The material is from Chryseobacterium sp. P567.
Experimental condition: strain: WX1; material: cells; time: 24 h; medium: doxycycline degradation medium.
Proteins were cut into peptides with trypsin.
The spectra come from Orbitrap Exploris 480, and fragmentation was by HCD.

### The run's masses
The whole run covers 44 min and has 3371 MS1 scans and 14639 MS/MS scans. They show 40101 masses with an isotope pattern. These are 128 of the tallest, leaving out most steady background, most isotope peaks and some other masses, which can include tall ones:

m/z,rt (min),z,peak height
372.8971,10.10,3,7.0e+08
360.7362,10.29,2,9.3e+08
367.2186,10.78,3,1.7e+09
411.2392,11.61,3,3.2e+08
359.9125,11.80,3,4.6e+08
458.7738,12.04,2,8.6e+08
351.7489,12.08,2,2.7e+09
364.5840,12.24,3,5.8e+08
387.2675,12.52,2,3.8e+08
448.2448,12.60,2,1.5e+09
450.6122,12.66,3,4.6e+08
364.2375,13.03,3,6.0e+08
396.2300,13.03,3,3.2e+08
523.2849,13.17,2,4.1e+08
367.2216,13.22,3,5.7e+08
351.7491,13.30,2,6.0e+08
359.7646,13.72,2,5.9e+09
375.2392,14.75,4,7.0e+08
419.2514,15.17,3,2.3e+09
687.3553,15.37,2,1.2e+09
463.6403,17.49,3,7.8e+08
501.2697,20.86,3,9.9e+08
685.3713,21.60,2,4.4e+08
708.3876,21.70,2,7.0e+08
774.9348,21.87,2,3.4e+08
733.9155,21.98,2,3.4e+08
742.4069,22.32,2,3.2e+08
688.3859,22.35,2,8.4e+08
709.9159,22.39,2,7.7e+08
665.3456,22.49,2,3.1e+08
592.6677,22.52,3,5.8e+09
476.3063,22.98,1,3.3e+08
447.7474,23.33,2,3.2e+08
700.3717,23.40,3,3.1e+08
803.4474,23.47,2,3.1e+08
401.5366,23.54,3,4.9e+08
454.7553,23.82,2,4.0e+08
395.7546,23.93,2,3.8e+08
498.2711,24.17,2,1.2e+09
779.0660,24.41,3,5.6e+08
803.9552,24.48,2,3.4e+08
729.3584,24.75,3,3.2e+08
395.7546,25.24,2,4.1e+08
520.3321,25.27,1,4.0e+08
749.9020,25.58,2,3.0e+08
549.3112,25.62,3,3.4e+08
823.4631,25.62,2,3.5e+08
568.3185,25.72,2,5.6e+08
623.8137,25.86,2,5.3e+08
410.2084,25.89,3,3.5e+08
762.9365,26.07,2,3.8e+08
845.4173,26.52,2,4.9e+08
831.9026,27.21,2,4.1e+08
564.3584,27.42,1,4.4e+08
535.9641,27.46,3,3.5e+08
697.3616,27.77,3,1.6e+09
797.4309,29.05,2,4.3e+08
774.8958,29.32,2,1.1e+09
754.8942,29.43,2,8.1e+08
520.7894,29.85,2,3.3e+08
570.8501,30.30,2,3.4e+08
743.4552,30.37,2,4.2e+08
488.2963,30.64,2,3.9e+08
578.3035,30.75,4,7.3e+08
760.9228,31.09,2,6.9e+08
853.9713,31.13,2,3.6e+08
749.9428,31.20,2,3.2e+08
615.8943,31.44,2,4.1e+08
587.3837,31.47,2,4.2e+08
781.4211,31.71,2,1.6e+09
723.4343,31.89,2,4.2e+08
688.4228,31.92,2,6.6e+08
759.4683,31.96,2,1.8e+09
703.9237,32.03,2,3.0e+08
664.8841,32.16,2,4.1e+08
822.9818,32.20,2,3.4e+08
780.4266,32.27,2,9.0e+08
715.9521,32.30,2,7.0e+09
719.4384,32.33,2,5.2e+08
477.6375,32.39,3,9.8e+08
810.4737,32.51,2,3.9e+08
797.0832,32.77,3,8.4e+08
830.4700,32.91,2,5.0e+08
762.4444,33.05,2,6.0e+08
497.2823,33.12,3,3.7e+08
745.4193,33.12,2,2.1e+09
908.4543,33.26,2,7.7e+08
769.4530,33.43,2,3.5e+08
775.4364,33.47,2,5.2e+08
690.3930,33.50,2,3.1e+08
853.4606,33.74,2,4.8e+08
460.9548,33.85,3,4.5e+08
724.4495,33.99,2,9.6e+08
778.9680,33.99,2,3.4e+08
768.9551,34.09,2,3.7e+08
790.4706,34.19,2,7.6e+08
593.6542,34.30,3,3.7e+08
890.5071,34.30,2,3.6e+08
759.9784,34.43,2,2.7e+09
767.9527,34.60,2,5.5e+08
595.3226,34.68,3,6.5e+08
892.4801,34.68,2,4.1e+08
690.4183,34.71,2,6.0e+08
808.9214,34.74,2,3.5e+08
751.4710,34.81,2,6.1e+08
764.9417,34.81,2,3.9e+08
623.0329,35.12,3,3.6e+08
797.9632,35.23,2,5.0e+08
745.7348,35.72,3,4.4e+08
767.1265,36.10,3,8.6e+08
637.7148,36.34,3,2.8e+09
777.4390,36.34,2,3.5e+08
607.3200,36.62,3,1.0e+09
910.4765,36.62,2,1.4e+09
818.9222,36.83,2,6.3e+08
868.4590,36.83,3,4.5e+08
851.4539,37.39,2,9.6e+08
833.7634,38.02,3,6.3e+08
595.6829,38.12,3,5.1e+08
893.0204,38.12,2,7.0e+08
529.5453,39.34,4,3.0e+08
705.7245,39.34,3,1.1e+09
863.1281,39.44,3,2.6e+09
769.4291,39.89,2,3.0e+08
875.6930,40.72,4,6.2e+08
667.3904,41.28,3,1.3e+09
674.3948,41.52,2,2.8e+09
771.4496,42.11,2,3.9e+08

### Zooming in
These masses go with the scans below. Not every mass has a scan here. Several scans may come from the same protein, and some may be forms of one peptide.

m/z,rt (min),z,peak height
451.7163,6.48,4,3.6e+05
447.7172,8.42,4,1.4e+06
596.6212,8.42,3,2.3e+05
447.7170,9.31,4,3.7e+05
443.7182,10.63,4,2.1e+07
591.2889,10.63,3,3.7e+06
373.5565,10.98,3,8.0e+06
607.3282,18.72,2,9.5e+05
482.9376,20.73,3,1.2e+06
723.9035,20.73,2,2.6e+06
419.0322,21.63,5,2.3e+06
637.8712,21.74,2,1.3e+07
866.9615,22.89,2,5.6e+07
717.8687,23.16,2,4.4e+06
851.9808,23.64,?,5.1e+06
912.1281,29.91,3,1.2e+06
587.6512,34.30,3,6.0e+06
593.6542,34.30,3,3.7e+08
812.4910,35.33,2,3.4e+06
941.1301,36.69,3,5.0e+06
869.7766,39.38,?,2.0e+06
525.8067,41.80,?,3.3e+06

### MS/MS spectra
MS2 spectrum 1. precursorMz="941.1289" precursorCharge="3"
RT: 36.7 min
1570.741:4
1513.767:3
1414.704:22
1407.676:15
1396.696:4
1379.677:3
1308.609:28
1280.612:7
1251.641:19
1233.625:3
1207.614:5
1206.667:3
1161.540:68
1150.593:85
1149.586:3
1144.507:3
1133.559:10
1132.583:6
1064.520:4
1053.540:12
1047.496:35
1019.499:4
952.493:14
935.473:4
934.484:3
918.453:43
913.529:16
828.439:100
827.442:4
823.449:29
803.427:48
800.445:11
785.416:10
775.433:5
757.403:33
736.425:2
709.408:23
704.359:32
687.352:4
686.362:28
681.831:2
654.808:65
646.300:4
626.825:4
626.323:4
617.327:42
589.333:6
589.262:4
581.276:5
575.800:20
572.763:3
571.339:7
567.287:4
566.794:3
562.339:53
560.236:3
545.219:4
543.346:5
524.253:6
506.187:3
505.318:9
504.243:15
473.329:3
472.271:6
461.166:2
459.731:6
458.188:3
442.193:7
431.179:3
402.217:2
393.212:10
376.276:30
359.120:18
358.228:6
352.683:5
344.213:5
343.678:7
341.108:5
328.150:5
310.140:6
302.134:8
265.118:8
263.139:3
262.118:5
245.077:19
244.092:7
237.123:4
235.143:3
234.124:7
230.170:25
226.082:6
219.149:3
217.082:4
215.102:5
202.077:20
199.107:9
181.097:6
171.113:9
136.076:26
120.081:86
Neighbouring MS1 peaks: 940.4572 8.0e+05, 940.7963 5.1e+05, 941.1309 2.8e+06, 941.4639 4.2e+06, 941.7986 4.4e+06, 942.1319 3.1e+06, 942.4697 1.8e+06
Peak identities: 120.081 is imm. F; 562.339 is y3; 617.327 is b3; 376.276 is y1; 823.449 is y5; 136.076 is imm. Y; 230.170 is whole tag; 709.408 is y4; 359.120 is int(DEN); 504.243 is b2; 952.493 is y6; 505.318 is y2; 589.333 is a3; 524.253 is int(NFVY); 344.213 is b1; 341.108 is int(DEN-18); 935.473 is y6-17; 458.188 is int(VDEN); 934.484 is y6-18; 506.187 is int(DENF)
Candidates, best first:
#1 (+229.16)-NC(+57.02)IAVDENFVYTPN(+0.98)ENFGEK(+229.16) selected as M+2	0.50
#2 (+229.16)-NC(+57.02)IAVDEN(+0.98)FVYTPNENFGEK(+229.16) selected as M+2	0.30
#3 (+229.16)-NC(+57.02)IAVDENFVYTPNENFGEK(+229.16) selected as M+3	0.10
The extra dalton could be deamidation or an isotope peak.

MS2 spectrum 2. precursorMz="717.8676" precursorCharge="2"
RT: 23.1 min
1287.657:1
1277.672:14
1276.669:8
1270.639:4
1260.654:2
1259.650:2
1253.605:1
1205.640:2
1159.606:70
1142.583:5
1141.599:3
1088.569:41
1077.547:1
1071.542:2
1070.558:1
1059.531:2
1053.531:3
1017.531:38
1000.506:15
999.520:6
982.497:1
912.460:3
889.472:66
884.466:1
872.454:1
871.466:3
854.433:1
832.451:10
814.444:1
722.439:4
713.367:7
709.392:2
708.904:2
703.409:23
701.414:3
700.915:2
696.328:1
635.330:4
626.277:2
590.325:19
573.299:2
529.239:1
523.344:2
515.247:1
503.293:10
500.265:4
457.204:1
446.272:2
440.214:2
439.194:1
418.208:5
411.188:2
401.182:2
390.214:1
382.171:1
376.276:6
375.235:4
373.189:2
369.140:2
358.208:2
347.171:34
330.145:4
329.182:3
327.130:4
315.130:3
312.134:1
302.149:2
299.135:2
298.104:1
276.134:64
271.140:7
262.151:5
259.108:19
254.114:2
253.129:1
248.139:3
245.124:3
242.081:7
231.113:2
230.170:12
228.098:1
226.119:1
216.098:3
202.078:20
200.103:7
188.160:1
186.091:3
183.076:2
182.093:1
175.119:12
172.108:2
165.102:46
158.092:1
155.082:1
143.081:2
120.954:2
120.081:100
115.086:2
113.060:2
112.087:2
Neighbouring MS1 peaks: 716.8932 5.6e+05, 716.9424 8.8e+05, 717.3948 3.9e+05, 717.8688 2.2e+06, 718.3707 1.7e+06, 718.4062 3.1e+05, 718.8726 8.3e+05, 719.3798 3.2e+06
Peak identities: 120.081 is imm. F; 1159.606 is y12; 889.472 is y9; 276.134 is b2; 1088.569 is y11; 1017.531 is y10; 347.171 is b3; 703.409 is y7; 259.108 is b2-17; 590.325 is y6; 1000.506 is y10-17; 175.119 is y1; 503.293 is y5; 832.451 is y8; 271.140 is int(QAA); 200.103 is int(QA); 999.520 is y10-18; 418.208 is b4; 262.151 is y2; 1142.583 is y12-17; 330.145 is b3-17; 1270.639 is y13-17; 375.235 is y3; 500.265 is y10-18^2+; 635.330 is y13-18^2+; 248.139 is a2; 1141.599 is y12-18; 329.182 is int(LSGA); 245.124 is y2-17; 216.098 is int(SGA); 871.466 is y9-18; 315.130 is int(QGE); 401.182 is b4-17; 143.081 is int(AA); 446.272 is y4; 172.108 is int(QA-28); 115.086 is int(AA-28); 1071.542 is y11-17; 112.087 is imm. R-17; 573.299 is y6-17; 358.208 is y3-17; 872.454 is y9-17; 390.214 is a4; 814.444 is y8-18; 1070.558 is y11-18; 158.092 is y1-17; 529.239 is b5-17; 1287.657 is y13
Candidates, best first:
#1 FQAAQGELSGALSR	0.99

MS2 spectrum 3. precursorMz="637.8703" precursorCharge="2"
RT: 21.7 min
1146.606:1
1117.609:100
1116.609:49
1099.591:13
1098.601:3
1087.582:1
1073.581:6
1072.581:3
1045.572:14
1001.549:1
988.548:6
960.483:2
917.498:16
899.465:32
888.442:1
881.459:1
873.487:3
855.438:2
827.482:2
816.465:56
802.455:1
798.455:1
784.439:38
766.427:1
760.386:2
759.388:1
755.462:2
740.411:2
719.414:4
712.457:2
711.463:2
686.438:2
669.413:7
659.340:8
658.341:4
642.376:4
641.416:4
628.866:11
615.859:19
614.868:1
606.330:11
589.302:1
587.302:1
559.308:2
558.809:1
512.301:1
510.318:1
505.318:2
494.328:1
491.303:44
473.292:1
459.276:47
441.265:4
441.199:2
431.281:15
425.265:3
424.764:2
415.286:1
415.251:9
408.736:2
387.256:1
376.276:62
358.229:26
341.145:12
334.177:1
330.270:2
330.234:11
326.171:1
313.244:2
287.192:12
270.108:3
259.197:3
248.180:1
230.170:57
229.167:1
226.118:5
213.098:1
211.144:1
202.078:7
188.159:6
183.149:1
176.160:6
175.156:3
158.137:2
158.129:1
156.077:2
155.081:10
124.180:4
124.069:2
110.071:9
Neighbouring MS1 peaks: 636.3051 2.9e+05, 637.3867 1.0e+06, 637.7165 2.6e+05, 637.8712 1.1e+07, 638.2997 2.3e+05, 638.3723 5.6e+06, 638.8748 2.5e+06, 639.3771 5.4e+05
Peak identities: 376.276 is y1; 230.170 is whole tag; 816.465 is y5; 459.276 is b3; 491.303 is y2; 784.439 is b6; 899.465 is b7; 358.229 is b2; 431.281 is a3; 287.192 is b1; 330.234 is a2; 628.866 is p-18^2+; 606.330 is y3; 669.413 is b5; 988.548 is y7; 719.414 is y4; 641.416 is a5; 441.265 is b3-18; 259.197 is a1; 441.199 is int(PLDD); 408.736 is y5^2+; 881.459 is b7-18; 589.302 is y3-17; 798.455 is y5-18; 473.292 is y2-18; 211.144 is int(PL); 766.427 is b6-18; 183.149 is int(PL-28); 326.171 is int(PLD)
Candidates, best first:
#1 (+229.16)-GATPLDDK(+229.16)	0.99

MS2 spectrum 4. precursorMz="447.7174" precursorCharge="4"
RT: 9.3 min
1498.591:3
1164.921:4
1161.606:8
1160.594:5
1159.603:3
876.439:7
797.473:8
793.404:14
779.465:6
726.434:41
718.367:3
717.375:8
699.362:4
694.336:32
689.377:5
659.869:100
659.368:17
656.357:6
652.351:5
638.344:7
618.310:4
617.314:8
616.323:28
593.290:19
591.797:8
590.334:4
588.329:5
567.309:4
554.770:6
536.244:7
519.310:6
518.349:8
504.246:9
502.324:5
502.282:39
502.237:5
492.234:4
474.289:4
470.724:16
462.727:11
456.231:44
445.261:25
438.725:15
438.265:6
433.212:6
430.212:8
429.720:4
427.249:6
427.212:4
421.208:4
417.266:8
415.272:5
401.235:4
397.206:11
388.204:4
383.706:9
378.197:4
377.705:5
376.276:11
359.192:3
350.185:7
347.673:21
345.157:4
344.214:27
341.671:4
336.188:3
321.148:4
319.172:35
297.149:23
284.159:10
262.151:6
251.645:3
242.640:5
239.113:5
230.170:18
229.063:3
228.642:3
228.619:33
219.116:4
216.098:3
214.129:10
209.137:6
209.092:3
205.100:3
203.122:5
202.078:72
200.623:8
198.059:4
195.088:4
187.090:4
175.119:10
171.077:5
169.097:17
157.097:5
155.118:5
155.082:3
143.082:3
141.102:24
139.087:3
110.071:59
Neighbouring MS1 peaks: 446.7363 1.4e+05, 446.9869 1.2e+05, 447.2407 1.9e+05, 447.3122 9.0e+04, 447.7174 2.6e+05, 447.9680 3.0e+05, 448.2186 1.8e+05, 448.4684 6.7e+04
Peak identities: 110.071 is imm. H; 456.231 is y4; 502.282 is b3; 319.172 is y3; 228.619 is y4^2+; 694.336 is y6; 616.323 is b4; 344.214 is b1; 445.261 is b2; 297.149 is y5^2+; 347.673 is y6^2+; 593.290 is y5; 230.170 is whole tag; 470.724 is y8^2+; 438.725 is y8-64^2+; 793.404 is y7; 397.206 is y7^2+; 175.119 is y1; 504.246 is y9-64^2+; 417.266 is a2; 717.375 is b5; 536.244 is y9^2+; 876.439 is y8-64; 262.151 is y2; 427.249 is b2-18; 239.113 is int(TH); 588.329 is a4; 689.377 is a5; 388.204 is y7-18^2+; 195.088 is int(HG); 474.289 is a3; 699.362 is b5-18; 216.098 is int(NT)
Candidates, best first:
#1 (+229.16)-NTGNTMM(+15.99)VTHHGSR	0.65
#2 (+229.16)-NTGNTM(+15.99)MVTHHGSR	0.35
Positional isomers that this scan does not fully resolve.

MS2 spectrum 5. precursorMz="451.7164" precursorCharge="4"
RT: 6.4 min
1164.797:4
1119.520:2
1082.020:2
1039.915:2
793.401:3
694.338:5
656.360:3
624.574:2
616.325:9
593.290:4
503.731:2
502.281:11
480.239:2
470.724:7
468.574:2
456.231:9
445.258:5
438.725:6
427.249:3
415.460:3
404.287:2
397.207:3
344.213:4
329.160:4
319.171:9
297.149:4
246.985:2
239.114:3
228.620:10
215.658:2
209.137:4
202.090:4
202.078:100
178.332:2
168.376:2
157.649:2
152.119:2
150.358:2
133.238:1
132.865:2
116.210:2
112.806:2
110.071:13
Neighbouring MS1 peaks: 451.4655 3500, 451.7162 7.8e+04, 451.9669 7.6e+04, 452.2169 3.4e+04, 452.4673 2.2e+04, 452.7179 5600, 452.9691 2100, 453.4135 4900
Peak identities: 110.071 is imm. H; 502.281 is b3; 228.620 is y4^2+; 319.171 is y3; 456.231 is y4; 616.325 is b4; 470.724 is y8^2+; 438.725 is y8-64^2+; 445.258 is b2; 694.338 is y6; 593.290 is y5; 344.213 is b1; 297.149 is y5^2+; 397.207 is y7^2+; 427.249 is b2-18; 793.401 is y7
Candidates, best first:
#1 (+229.16)-NTGNTM(+15.99)M(+15.99)VTHHGSR	0.99

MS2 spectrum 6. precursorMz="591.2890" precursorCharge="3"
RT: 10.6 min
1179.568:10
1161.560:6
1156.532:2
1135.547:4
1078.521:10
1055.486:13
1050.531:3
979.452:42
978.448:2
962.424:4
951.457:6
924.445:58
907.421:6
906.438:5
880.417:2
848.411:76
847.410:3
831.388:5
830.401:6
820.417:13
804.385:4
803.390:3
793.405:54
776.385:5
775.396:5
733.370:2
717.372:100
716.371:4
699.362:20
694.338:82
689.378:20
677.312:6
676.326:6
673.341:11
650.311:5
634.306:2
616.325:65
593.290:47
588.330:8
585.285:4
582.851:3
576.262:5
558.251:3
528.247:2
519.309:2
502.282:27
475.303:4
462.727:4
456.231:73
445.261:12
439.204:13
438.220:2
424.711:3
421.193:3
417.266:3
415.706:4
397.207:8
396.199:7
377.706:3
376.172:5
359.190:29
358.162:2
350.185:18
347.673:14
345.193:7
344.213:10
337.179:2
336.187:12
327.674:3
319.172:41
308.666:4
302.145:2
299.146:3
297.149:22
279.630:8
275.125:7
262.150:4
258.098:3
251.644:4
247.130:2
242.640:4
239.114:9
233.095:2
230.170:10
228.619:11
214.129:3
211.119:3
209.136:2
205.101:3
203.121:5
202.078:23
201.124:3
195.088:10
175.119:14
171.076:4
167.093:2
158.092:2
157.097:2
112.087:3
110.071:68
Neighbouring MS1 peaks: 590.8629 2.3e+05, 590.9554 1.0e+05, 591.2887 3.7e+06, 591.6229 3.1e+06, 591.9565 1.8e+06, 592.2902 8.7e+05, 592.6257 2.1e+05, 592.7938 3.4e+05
Compared with scan 5, the neutral mass is about 31.99 Da lighter. Shared peaks include that scan's y3, y4, y4^2+, y5, y5^2+, y6, y7 and y7^2+.
Peak identities: 717.372 is b5; 694.338 is y6; 848.411 is b6; 456.231 is y4; 110.071 is imm. H; 616.325 is b4; 924.445 is y8; 793.405 is y7; 593.290 is y5; 979.452 is b7; 319.172 is y3; 502.282 is b3; 297.149 is y5^2+; 699.362 is b5-18; 689.378 is a5; 175.119 is y1; 347.673 is y6^2+; 1055.486 is y9; 820.417 is a6; 439.204 is y4-17; 445.261 is b2; 228.619 is y4^2+; 1078.521 is b8; 230.170 is whole tag; 195.088 is int(HG); 1179.568 is b9; 344.213 is b1; 239.114 is int(TH); 397.207 is y7^2+; 588.330 is a4; 275.125 is int(HH); 830.401 is b6-18; 907.421 is y8-17; 1161.560 is b9-18; 951.457 is a7; 677.312 is y6-17; 676.326 is y6-18; 776.385 is y7-17; 831.388 is b6-17; 906.438 is y8-18; 576.262 is y5-17; 376.172 is int(THH); 775.396 is y7-18; 262.150 is y2; 585.285 is p-18^3+; 962.424 is b7-17; 462.727 is y8^2+; 201.124 is int(VT); 1050.531 is a8; 205.101 is int(TM-28); 112.087 is imm. R-17; 211.119 is int(TH-28); 417.266 is a2; 158.092 is y1-17; 358.162 is int(THH-18); 528.247 is y9^2+; 247.130 is int(HH-28); 1156.532 is y10; 302.145 is y3-17; 167.093 is int(HG-28); 438.220 is y4-18; 233.095 is int(TM)
Candidates, best first:
#1 (+229.16)-NTGNTMMVTHHGSR	0.99

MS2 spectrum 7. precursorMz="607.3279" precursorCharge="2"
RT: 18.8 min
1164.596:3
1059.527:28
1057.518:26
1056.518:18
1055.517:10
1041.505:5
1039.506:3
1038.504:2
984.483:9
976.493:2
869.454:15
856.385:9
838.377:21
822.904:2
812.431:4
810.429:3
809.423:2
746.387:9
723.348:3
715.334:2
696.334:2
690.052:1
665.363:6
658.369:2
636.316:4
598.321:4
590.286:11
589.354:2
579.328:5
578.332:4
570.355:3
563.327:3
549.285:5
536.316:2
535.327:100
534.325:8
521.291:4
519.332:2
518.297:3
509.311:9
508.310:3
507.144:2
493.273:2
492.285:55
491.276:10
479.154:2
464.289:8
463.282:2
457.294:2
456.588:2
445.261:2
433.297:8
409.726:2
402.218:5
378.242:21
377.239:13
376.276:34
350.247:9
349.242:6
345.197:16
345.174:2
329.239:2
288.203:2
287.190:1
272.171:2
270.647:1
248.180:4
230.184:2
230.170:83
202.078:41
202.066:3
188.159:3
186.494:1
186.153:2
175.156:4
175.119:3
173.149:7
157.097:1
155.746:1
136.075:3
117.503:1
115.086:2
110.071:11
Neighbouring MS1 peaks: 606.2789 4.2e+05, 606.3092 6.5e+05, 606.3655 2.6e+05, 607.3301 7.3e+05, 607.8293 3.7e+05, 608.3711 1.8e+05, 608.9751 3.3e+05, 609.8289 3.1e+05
Peak identities: 230.170 is whole tag; 376.276 is y1; 838.377 is b6; 345.197 is b1; 869.454 is y6; 665.363 is y4; 402.218 is b2; 549.285 is b3; 598.321 is p-18^2+; 578.332 is y3; 636.316 is b4; 521.291 is a3; 812.431 is y5; 723.348 is b5
Candidates, best first:
#1 (+229.16)-DGFSSDK(+229.16)	0.90

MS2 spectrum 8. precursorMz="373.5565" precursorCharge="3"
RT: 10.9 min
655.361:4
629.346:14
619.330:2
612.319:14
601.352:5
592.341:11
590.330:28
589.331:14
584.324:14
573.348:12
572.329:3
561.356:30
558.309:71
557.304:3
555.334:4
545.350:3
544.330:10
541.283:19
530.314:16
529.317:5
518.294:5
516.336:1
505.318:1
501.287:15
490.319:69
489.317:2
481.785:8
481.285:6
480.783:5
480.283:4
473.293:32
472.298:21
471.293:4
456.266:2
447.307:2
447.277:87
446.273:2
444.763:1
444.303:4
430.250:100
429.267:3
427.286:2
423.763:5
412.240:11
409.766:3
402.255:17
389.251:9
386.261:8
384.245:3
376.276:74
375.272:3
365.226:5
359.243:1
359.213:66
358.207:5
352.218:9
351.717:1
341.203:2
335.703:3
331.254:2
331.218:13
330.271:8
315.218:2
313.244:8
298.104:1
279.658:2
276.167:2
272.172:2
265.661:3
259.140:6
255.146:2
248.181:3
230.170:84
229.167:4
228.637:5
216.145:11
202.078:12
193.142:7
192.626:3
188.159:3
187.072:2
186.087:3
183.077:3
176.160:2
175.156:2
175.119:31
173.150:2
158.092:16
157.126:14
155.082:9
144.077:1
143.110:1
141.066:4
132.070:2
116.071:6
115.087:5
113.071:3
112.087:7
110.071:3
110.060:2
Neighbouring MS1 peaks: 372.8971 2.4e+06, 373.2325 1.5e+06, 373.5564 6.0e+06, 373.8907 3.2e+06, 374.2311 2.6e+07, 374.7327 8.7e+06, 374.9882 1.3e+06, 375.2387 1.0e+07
Peak identities: 430.250 is b2; 230.170 is whole tag; 376.276 is y1; 558.309 is b4; 490.319 is y2; 473.293 is a3; 561.356 is y3; 402.255 is a2; 530.314 is a4; 501.287 is b3; 629.346 is b5; 412.240 is b2-18; 544.330 is y3-17; 601.352 is y4-17
Candidates, best first:
#1 (+229.16)-AEAGANK(+229.16)	0.60
#2 (+229.16)-EAAGANK(+229.16)	0.10
Two adjacent residues could be the other way round.

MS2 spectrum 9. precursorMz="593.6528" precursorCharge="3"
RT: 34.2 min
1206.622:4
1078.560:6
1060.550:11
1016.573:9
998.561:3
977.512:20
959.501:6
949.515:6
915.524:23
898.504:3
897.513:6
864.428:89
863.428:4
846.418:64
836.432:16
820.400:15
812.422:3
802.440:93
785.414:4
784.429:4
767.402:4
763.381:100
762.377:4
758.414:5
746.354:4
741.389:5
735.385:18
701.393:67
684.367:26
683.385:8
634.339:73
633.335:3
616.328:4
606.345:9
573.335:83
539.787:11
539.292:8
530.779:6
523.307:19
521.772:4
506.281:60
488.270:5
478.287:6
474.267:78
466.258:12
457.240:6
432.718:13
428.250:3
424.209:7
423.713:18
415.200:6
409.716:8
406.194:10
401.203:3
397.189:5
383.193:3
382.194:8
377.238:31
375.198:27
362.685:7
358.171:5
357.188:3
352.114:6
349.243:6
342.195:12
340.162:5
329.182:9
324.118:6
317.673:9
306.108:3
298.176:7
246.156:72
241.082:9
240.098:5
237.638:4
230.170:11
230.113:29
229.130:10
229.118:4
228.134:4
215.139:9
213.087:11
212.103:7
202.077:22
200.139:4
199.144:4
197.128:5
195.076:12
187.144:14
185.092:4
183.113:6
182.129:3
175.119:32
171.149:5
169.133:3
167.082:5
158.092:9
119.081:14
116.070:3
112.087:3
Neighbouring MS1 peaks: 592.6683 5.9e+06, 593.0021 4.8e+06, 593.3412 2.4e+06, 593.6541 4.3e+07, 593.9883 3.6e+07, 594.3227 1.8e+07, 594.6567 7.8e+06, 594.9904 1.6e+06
Peak identities: 763.381 is b4; 802.440 is y7; 864.428 is b5; 573.335 is y5; 474.267 is y4; 634.339 is b3; 246.156 is y2; 701.393 is y6; 846.418 is b5-18; 506.281 is b2; 175.119 is y1; 377.238 is b1; 230.113 is int(TQ); 375.198 is y3; 684.367 is y6-17; 915.524 is y8; 977.512 is b6; 735.385 is a4; 836.432 is a5; 187.144 is int(TL-28); 342.195 is y6-18^2+; 230.170 is whole tag; 1060.550 is b7-18; 229.130 is y2-17; 606.345 is a3; 215.139 is int(TL); 158.092 is y1-17; 329.182 is int(TQV); 1016.573 is y9; 683.385 is y6-18; 212.103 is int(TQ-18); 478.287 is a2; 949.515 is a6; 1078.560 is b7; 457.240 is y4-17; 349.243 is a1; 897.513 is y8-18; 959.501 is b6-18; 197.128 is int(TL-18); 488.270 is b2-18; 358.171 is y3-17; 171.149 is int(VV-28); 228.134 is int(QV); 200.139 is int(QV-28); 785.414 is y7-17; 1206.622 is b8; 229.118 is int(VE); 746.354 is b4-17; 616.328 is b3-18; 199.144 is int(VV); 784.429 is y7-18; 237.638 is y4^2+; 357.188 is y3-18; 112.087 is imm. R-17; 998.561 is y9-18; 898.504 is y8-17; 428.250 is int(TQVV)
Candidates, best first:
#1 (+229.16)-FEQETLTQVVEAR	0.99

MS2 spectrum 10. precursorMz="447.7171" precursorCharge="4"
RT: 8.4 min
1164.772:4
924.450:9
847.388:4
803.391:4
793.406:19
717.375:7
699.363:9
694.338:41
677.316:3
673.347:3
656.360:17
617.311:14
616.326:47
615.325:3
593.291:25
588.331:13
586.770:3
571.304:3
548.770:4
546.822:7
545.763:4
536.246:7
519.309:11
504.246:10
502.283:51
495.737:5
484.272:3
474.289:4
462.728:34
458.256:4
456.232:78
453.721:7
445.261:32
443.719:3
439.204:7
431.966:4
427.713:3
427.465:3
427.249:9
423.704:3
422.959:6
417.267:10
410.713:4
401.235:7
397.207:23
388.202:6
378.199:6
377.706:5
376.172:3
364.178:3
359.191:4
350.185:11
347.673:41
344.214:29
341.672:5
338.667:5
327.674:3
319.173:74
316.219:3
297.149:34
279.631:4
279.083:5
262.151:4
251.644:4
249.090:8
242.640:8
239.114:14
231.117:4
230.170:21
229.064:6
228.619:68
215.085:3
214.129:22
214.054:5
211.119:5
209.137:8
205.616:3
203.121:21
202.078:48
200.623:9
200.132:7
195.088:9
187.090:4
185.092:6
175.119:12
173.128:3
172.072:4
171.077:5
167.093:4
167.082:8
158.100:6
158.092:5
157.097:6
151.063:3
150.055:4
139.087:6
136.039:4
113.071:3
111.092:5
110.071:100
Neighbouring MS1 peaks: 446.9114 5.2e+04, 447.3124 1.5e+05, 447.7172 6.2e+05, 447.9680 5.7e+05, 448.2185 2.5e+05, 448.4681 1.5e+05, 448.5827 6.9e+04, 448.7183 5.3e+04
Relative to scan 5, this peptide measures about 16.00 Da lighter. The peaks in common include that scan's y3, y4, y4^2+, y5, y5^2+, y6, y7 and y7^2+. Moved by the same mass, divided by the ion's charge: that scan's y8^2+ to 462.728.
Peak identities: 110.071 is imm. H; 456.232 is y4; 319.173 is y3; 228.619 is y4^2+; 502.283 is b3; 616.326 is b4; 694.338 is y6; 347.673 is y6^2+; 297.149 is y5^2+; 462.728 is y8^2+; 445.261 is b2; 344.214 is b1; 593.291 is y5; 397.207 is y7^2+; 230.170 is whole tag; 203.121 is int(MV-28); 793.406 is y7; 239.114 is int(TH); 588.331 is a4; 175.119 is y1; 417.267 is a2; 504.246 is y9-64^2+; 924.450 is y8; 699.363 is b5-18; 427.249 is b2-18; 195.088 is int(HG); 249.090 is int(TM(+15.99)); 439.204 is y4-17; 453.721 is y8-18^2+; 717.375 is b5; 536.246 is y9^2+; 388.202 is y7-18^2+; 211.119 is int(TH-28); 338.667 is y6-18^2+; 279.083 is int(M(+15.99)M); 158.092 is y1-17; 474.289 is a3; 167.093 is int(HG-28); 231.117 is int(MV); 172.072 is int(GN); 262.151 is y2; 847.388 is b6-17; 484.272 is b3-18; 586.770 is y10^2+; 677.316 is y6-17; 376.172 is int(THH); 316.219 is a1
Candidates, best first:
#1 (+229.16)-NTGNTM(+15.99)MVTHHGSR	0.99

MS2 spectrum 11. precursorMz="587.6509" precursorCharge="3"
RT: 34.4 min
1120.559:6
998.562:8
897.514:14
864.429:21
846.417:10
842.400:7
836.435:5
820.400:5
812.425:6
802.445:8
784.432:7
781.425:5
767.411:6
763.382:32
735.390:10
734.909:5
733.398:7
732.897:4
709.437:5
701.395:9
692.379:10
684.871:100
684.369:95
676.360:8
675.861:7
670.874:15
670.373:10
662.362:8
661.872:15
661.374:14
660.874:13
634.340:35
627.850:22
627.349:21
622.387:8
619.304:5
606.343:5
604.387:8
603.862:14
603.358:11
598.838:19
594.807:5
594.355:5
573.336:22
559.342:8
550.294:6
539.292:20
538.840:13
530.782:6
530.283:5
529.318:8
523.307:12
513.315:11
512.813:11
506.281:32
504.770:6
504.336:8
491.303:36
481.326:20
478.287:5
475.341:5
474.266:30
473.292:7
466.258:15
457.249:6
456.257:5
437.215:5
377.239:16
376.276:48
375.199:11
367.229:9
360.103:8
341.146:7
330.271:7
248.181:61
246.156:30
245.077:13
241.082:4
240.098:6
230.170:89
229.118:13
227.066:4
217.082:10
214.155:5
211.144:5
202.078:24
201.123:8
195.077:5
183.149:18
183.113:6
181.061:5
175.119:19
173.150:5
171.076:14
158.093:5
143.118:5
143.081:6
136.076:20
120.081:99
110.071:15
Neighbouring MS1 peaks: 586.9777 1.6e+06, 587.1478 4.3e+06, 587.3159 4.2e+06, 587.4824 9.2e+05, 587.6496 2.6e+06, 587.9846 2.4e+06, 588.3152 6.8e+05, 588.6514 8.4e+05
Relative to scan 9, this peptide measures about 18.01 Da lighter. Recurring here: that scan's b4, b5, y1, y2, y3, y4, y5 and y6. Moved by the same mass: scan 9's y7 to 784.432, y8 to 897.514, y9 to 998.562.
Peak identities: 120.081 is imm. F; 684.369 is y6-17; 230.170 is whole tag; 634.340 is b3; 506.281 is b2; 763.382 is b4; 246.156 is y2; 474.266 is y4; 573.336 is y5; 864.429 is b5; 175.119 is y1; 377.239 is b1; 897.514 is y8; 375.199 is y3; 846.417 is b5-18; 735.390 is a4; 701.395 is y6; 998.562 is y9; 784.432 is y7; 767.411 is y7-17; 836.435 is a5; 606.343 is a3; 158.093 is y1-17; 456.257 is y4-18; 478.287 is a2
Candidates, best first:
#1 (+229.16)-FEQETLT(-18.01)QVVEAR	0.90

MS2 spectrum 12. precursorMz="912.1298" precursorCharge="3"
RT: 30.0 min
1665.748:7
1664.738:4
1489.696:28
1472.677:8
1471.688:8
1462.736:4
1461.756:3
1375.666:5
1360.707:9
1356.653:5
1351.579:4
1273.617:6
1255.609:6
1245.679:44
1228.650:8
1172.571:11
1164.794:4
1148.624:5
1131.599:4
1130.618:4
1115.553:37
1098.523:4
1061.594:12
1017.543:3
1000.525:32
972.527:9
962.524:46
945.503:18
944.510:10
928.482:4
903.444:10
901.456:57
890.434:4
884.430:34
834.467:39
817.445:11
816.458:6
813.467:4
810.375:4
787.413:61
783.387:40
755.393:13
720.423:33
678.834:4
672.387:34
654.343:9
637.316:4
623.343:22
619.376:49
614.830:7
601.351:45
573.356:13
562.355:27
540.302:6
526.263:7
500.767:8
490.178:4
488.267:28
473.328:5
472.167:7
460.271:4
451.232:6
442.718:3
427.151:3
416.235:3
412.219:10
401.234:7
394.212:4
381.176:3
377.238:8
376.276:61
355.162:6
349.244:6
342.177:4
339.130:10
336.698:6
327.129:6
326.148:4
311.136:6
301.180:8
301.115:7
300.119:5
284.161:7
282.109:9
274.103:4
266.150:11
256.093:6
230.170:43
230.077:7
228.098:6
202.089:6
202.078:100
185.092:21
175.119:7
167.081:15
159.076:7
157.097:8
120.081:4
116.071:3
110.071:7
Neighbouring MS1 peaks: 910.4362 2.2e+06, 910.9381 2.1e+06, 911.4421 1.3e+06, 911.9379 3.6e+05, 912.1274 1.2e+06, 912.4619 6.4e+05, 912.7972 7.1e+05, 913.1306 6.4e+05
Peak identities: 376.276 is y1; 619.376 is y3; 962.524 is y6; 1245.679 is y9; 230.170 is whole tag; 834.467 is y5; 884.430 is b7-18; 720.423 is y4; 1489.696 is b13; 562.355 is y2; 623.343 is y9^2+; 945.503 is y6-17; 1061.594 is y7; 266.150 is int(PSV-18); 817.445 is y5-17; 412.219 is int(PSVQ); 944.510 is y6-18; 1472.677 is b13-17; 1471.688 is b13-18; 1228.650 is y9-17; 614.830 is y9-17^2+; 301.115 is int(ADN); 284.161 is int(PSV); 526.263 is int(PSVQN); 816.458 is y5-18; 256.093 is int(DGT-18); 1148.624 is y8; 1375.666 is b12; 1131.599 is y8-17; 342.177 is int(VQN); 274.103 is int(DGT); 1130.618 is y8-18; 1098.523 is b9-18
Candidates, best first:
#1 (+229.16)-GDSIADNVDGTTNPSVQNTGWK(+229.16)	0.80
#2 (+229.16)-GDSIANDVDGTTNPSVQNTGWK(+229.16)	0.10
Two adjacent residues could be the other way round.

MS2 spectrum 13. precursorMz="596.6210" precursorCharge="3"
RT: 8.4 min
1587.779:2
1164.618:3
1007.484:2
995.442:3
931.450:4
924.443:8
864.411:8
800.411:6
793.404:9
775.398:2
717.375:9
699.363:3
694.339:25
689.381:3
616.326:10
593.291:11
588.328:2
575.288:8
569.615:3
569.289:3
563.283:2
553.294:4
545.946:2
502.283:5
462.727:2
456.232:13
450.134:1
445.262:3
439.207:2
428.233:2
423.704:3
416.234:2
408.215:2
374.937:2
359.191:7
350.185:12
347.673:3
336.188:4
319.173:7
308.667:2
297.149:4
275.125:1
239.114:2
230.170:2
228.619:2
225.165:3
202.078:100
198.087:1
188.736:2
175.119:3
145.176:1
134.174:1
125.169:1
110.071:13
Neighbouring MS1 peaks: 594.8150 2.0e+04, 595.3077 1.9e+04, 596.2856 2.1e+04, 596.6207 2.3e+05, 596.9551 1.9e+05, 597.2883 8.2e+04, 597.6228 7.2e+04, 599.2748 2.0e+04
The same neutral mass as scan 10, at another charge and at about the same time. Recurring here: scan 10's y4^2+, y5, y5^2+, y6, y6^2+, y7, y8 and y8^2+.
Peak identities: 694.339 is y6; 456.232 is y4; 110.071 is imm. H; 593.291 is y5; 616.326 is b4; 793.404 is y7; 717.375 is b5; 924.443 is y8; 575.288 is p-64^3+; 864.411 is b6; 319.173 is y3; 800.411 is b6-64; 502.283 is b3; 297.149 is y5^2+; 931.450 is b7-64; 699.363 is b5-18; 175.119 is y1; 689.381 is a5; 445.262 is b2; 347.673 is y6^2+; 995.442 is b7; 230.170 is whole tag; 439.207 is y4-17; 462.727 is y8^2+; 588.328 is a4; 775.398 is y7-18; 228.619 is y4^2+; 428.233 is b2-17; 239.114 is int(TH); 1007.484 is y9-64; 275.125 is int(HH)
Candidates, best first:
#1 (+229.16)-NTGNTM(+15.99)MVTHHGSR	0.99

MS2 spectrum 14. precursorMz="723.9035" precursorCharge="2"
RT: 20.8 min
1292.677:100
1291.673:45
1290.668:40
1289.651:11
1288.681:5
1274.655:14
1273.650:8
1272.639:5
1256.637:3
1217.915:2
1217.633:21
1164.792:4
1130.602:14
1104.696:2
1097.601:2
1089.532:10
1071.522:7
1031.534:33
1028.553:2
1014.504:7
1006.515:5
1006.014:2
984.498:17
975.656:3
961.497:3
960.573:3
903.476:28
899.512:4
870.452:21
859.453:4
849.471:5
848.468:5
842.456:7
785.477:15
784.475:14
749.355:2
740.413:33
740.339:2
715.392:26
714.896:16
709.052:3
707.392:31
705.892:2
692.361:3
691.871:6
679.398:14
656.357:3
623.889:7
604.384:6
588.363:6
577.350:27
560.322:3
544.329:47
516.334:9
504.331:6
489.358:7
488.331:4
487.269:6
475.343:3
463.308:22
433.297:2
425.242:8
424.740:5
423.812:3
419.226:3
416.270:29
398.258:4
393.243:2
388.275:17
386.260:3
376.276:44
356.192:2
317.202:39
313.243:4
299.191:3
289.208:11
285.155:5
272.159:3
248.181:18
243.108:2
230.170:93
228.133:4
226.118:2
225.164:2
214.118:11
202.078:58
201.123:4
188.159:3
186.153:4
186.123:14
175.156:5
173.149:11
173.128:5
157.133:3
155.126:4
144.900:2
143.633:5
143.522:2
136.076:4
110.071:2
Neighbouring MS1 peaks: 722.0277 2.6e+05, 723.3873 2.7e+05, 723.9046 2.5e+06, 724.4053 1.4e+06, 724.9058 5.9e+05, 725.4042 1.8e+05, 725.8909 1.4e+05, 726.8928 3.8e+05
Peak identities: 230.170 is whole tag; 544.329 is b3; 376.276 is y1; 317.202 is b1; 740.413 is y4; 1031.534 is y6; 707.392 is b4; 416.270 is b2; 903.476 is y5; 577.350 is y3; 715.392 is p-17^2+; 463.308 is y2; 870.452 is b5; 984.498 is b6; 388.275 is a2; 714.896 is p-18^2+; 1130.602 is y7; 679.398 is a4; 289.208 is a1; 516.334 is a3; 842.456 is a5; 1071.522 is b7; 1014.504 is y6-17; 136.076 is imm. Y; 398.258 is b2-18; 228.133 is int(VQ); 560.322 is y3-17
Candidates, best first:
#1 (+229.16)-SVQYYNSK(+229.16)	0.99

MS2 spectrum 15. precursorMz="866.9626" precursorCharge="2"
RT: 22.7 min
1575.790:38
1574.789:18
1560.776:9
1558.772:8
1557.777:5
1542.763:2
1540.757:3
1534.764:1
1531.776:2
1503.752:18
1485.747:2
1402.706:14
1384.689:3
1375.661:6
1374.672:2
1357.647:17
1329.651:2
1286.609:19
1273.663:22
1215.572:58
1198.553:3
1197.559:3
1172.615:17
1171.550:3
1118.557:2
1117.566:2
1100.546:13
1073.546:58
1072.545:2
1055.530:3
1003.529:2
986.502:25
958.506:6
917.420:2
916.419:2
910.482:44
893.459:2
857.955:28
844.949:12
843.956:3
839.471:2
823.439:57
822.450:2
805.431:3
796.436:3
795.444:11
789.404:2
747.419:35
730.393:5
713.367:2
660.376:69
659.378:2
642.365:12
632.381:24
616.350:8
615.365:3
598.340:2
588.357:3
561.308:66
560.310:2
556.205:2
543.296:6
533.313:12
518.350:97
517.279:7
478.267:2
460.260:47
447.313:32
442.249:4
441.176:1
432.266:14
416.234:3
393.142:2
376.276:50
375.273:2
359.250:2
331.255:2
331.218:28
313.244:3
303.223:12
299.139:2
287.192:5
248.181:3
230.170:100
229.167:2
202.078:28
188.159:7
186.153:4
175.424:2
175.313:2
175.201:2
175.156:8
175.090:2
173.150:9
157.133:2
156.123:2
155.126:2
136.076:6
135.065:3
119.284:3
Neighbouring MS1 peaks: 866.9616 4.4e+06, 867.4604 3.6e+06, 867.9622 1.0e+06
Peak identities: 230.170 is whole tag; 518.350 is y3; 660.376 is b4; 561.308 is b3; 1073.546 is y7; 1215.572 is b8; 823.439 is b5; 376.276 is y1; 460.260 is b2; 910.482 is y6; 747.419 is y5; 447.313 is y2; 331.218 is b1; 857.955 is p-18^2+; 986.502 is b6; 632.381 is a4; 1273.663 is y9; 1286.609 is b9; 1172.615 is y8; 1357.647 is b10; 1402.706 is y10; 432.266 is a2; 1100.546 is b7; 303.223 is a1; 533.313 is a3; 642.365 is b4-18; 795.444 is a5; 616.350 is y4-17; 136.076 is imm. Y; 543.296 is b3-18; 958.506 is a6; 730.393 is y5-17; 442.249 is b2-18; 1198.553 is b8-17; 1197.559 is b8-18; 1055.530 is y7-18; 1384.689 is y10-18; 615.365 is y4-18; 805.431 is b5-18; 393.142 is int(YND); 1072.545 is a7; 1329.651 is a10; 893.459 is y6-17; 556.205 is int(YYND); 359.250 is y1-17; 441.176 is int(YYN)
Candidates, best first:
#1 (+229.16)-TETVYYNDAAK(+229.16)	0.99

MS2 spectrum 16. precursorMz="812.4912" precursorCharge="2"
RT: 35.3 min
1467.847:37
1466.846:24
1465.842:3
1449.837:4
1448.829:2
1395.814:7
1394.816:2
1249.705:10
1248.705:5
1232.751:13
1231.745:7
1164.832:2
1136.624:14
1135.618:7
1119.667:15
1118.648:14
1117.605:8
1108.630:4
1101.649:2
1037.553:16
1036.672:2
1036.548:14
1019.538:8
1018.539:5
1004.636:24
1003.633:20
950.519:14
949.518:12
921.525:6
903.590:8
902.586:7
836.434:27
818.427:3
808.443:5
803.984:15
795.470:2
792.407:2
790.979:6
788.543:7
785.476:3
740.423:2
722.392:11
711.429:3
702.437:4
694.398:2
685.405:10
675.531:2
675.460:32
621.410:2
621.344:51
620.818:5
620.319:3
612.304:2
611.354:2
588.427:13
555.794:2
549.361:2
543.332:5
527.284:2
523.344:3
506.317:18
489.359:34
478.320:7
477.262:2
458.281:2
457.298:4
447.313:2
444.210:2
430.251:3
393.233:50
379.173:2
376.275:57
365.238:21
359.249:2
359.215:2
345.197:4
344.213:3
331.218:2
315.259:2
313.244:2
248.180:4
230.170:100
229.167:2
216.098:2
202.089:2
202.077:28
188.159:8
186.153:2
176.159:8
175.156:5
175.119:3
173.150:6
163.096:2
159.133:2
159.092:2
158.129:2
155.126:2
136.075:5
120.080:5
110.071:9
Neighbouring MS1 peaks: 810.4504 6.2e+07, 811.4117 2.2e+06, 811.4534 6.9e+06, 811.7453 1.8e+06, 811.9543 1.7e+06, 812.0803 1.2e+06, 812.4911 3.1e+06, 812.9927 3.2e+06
Peak identities: 230.170 is whole tag; 376.275 is y1; 621.344 is b3; 393.233 is b1; 489.359 is y2; 675.460 is y4; 836.434 is b5; 1004.636 is y7 isotope; 365.238 is a1; 1003.633 is y7; 506.317 is b2; 1037.553 is b7 isotope; 1036.548 is b7; 950.519 is b6 isotope; 588.427 is y3; 949.518 is b6; 722.392 is b4; 1117.605 is b8-18; 788.543 is y5; 1231.745 is y9; 1135.618 is b8; 902.586 is y6; 478.320 is a2; 921.525 is a6; 808.443 is a5; 1018.539 is b7-18; 1248.705 is b9; 136.075 is imm. Y; 818.427 is b5-18; 216.098 is int(TN); 694.398 is a4; 444.210 is int(IDTN); 359.249 is y1-17
Candidates, best first:
#1 (+229.16)-YIDTNISVIK(+229.16)	0.99

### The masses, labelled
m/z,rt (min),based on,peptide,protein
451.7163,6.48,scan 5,(+229.16)-NTGNTM(+15.99)M(+15.99)VTHHGSR,3'-phosphate/5'-hydroxy nucleic acid ligase (A0A411DQJ7)
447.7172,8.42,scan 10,(+229.16)-NTGNTM(+15.99)MVTHHGSR,3'-phosphate/5'-hydroxy nucleic acid ligase (A0A411DQJ7)
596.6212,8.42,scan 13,(+229.16)-NTGNTM(+15.99)MVTHHGSR,3'-phosphate/5'-hydroxy nucleic acid ligase (A0A411DQJ7)
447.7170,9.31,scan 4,(+229.16)-NTGNTMM(+15.99)VTHHGSR (site uncertain),3'-phosphate/5'-hydroxy nucleic acid ligase (A0A411DQJ7)
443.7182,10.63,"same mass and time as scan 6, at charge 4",(+229.16)-NTGNTMMVTHHGSR,3'-phosphate/5'-hydroxy nucleic acid ligase (A0A411DQJ7)
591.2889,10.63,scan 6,(+229.16)-NTGNTMMVTHHGSR,3'-phosphate/5'-hydroxy nucleic acid ligase (A0A411DQJ7)
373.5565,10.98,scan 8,(+229.16)-AEAGANK(+229.16) (uncertain),"a variant or close relative of LemA family protein (A0A411DPE2), if the peptide is right"
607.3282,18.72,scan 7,(+229.16)-DGFSSDK(+229.16),TonB-dependent receptor (A0A411DM63)
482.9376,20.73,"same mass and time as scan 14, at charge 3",(+229.16)-SVQYYNSK(+229.16),TonB-dependent receptor (A0A411DM63)
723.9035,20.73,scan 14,(+229.16)-SVQYYNSK(+229.16),TonB-dependent receptor (A0A411DM63)
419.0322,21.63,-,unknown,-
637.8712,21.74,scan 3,(+229.16)-GATPLDDK(+229.16),3'-phosphate/5'-hydroxy nucleic acid ligase (A0A411DQJ7)
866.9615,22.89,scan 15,(+229.16)-TETVYYNDAAK(+229.16),LemA family protein (A0A411DPE2)
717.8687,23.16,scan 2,FQAAQGELSGALSR,LemA family protein (A0A411DPE2)
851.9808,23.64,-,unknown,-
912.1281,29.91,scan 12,(+229.16)-GDSIADNVDGTTNPSVQNTGWK(+229.16) (uncertain),"D-glucuronyl C5-epimerase C-terminal domain-containing protein (A0A411DQT5), if the peptide is right"
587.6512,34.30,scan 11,(+229.16)-FEQETLT(-18.01)QVVEAR,LemA family protein (A0A411DPE2)
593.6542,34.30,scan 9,(+229.16)-FEQETLTQVVEAR,LemA family protein (A0A411DPE2)
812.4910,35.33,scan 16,(+229.16)-YIDTNISVIK(+229.16),D-glucuronyl C5-epimerase C-terminal domain-containing protein (A0A411DQT5)
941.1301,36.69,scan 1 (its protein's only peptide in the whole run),(+229.16)-NC(+57.02)IAVDENFVYTPN(+0.98)ENFGEK(+229.16) selected as M+2 (uncertain),Hydroxymethylbilane synthase (A0A411DRJ4) (rests on one peptide)
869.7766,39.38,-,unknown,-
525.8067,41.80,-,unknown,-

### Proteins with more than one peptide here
- Scans 2, 9, 11 and 15: 3 peptides of LemA family protein (EU348_13980, A0A411DPE2, Chryseobacterium indologenes). These scans cover residues 72-84, 105-118 and 151-161 of its 201 residues. Scan 8 may belong here too.
- Scans 3, 4, 5, 6, 10 and 13: 2 peptides of 3'-phosphate/5'-hydroxy nucleic acid ligase (EU348_16235, A0A411DQJ7, Chryseobacterium indologenes). These scans cover residues 212-225 and 320-327 of its 460 residues.
- Scans 7 and 14: 2 peptides of TonB-dependent receptor (EU348_09340, A0A411DM63, Chryseobacterium indologenes). These scans cover residues 249-256 and 284-290 of its 736 residues.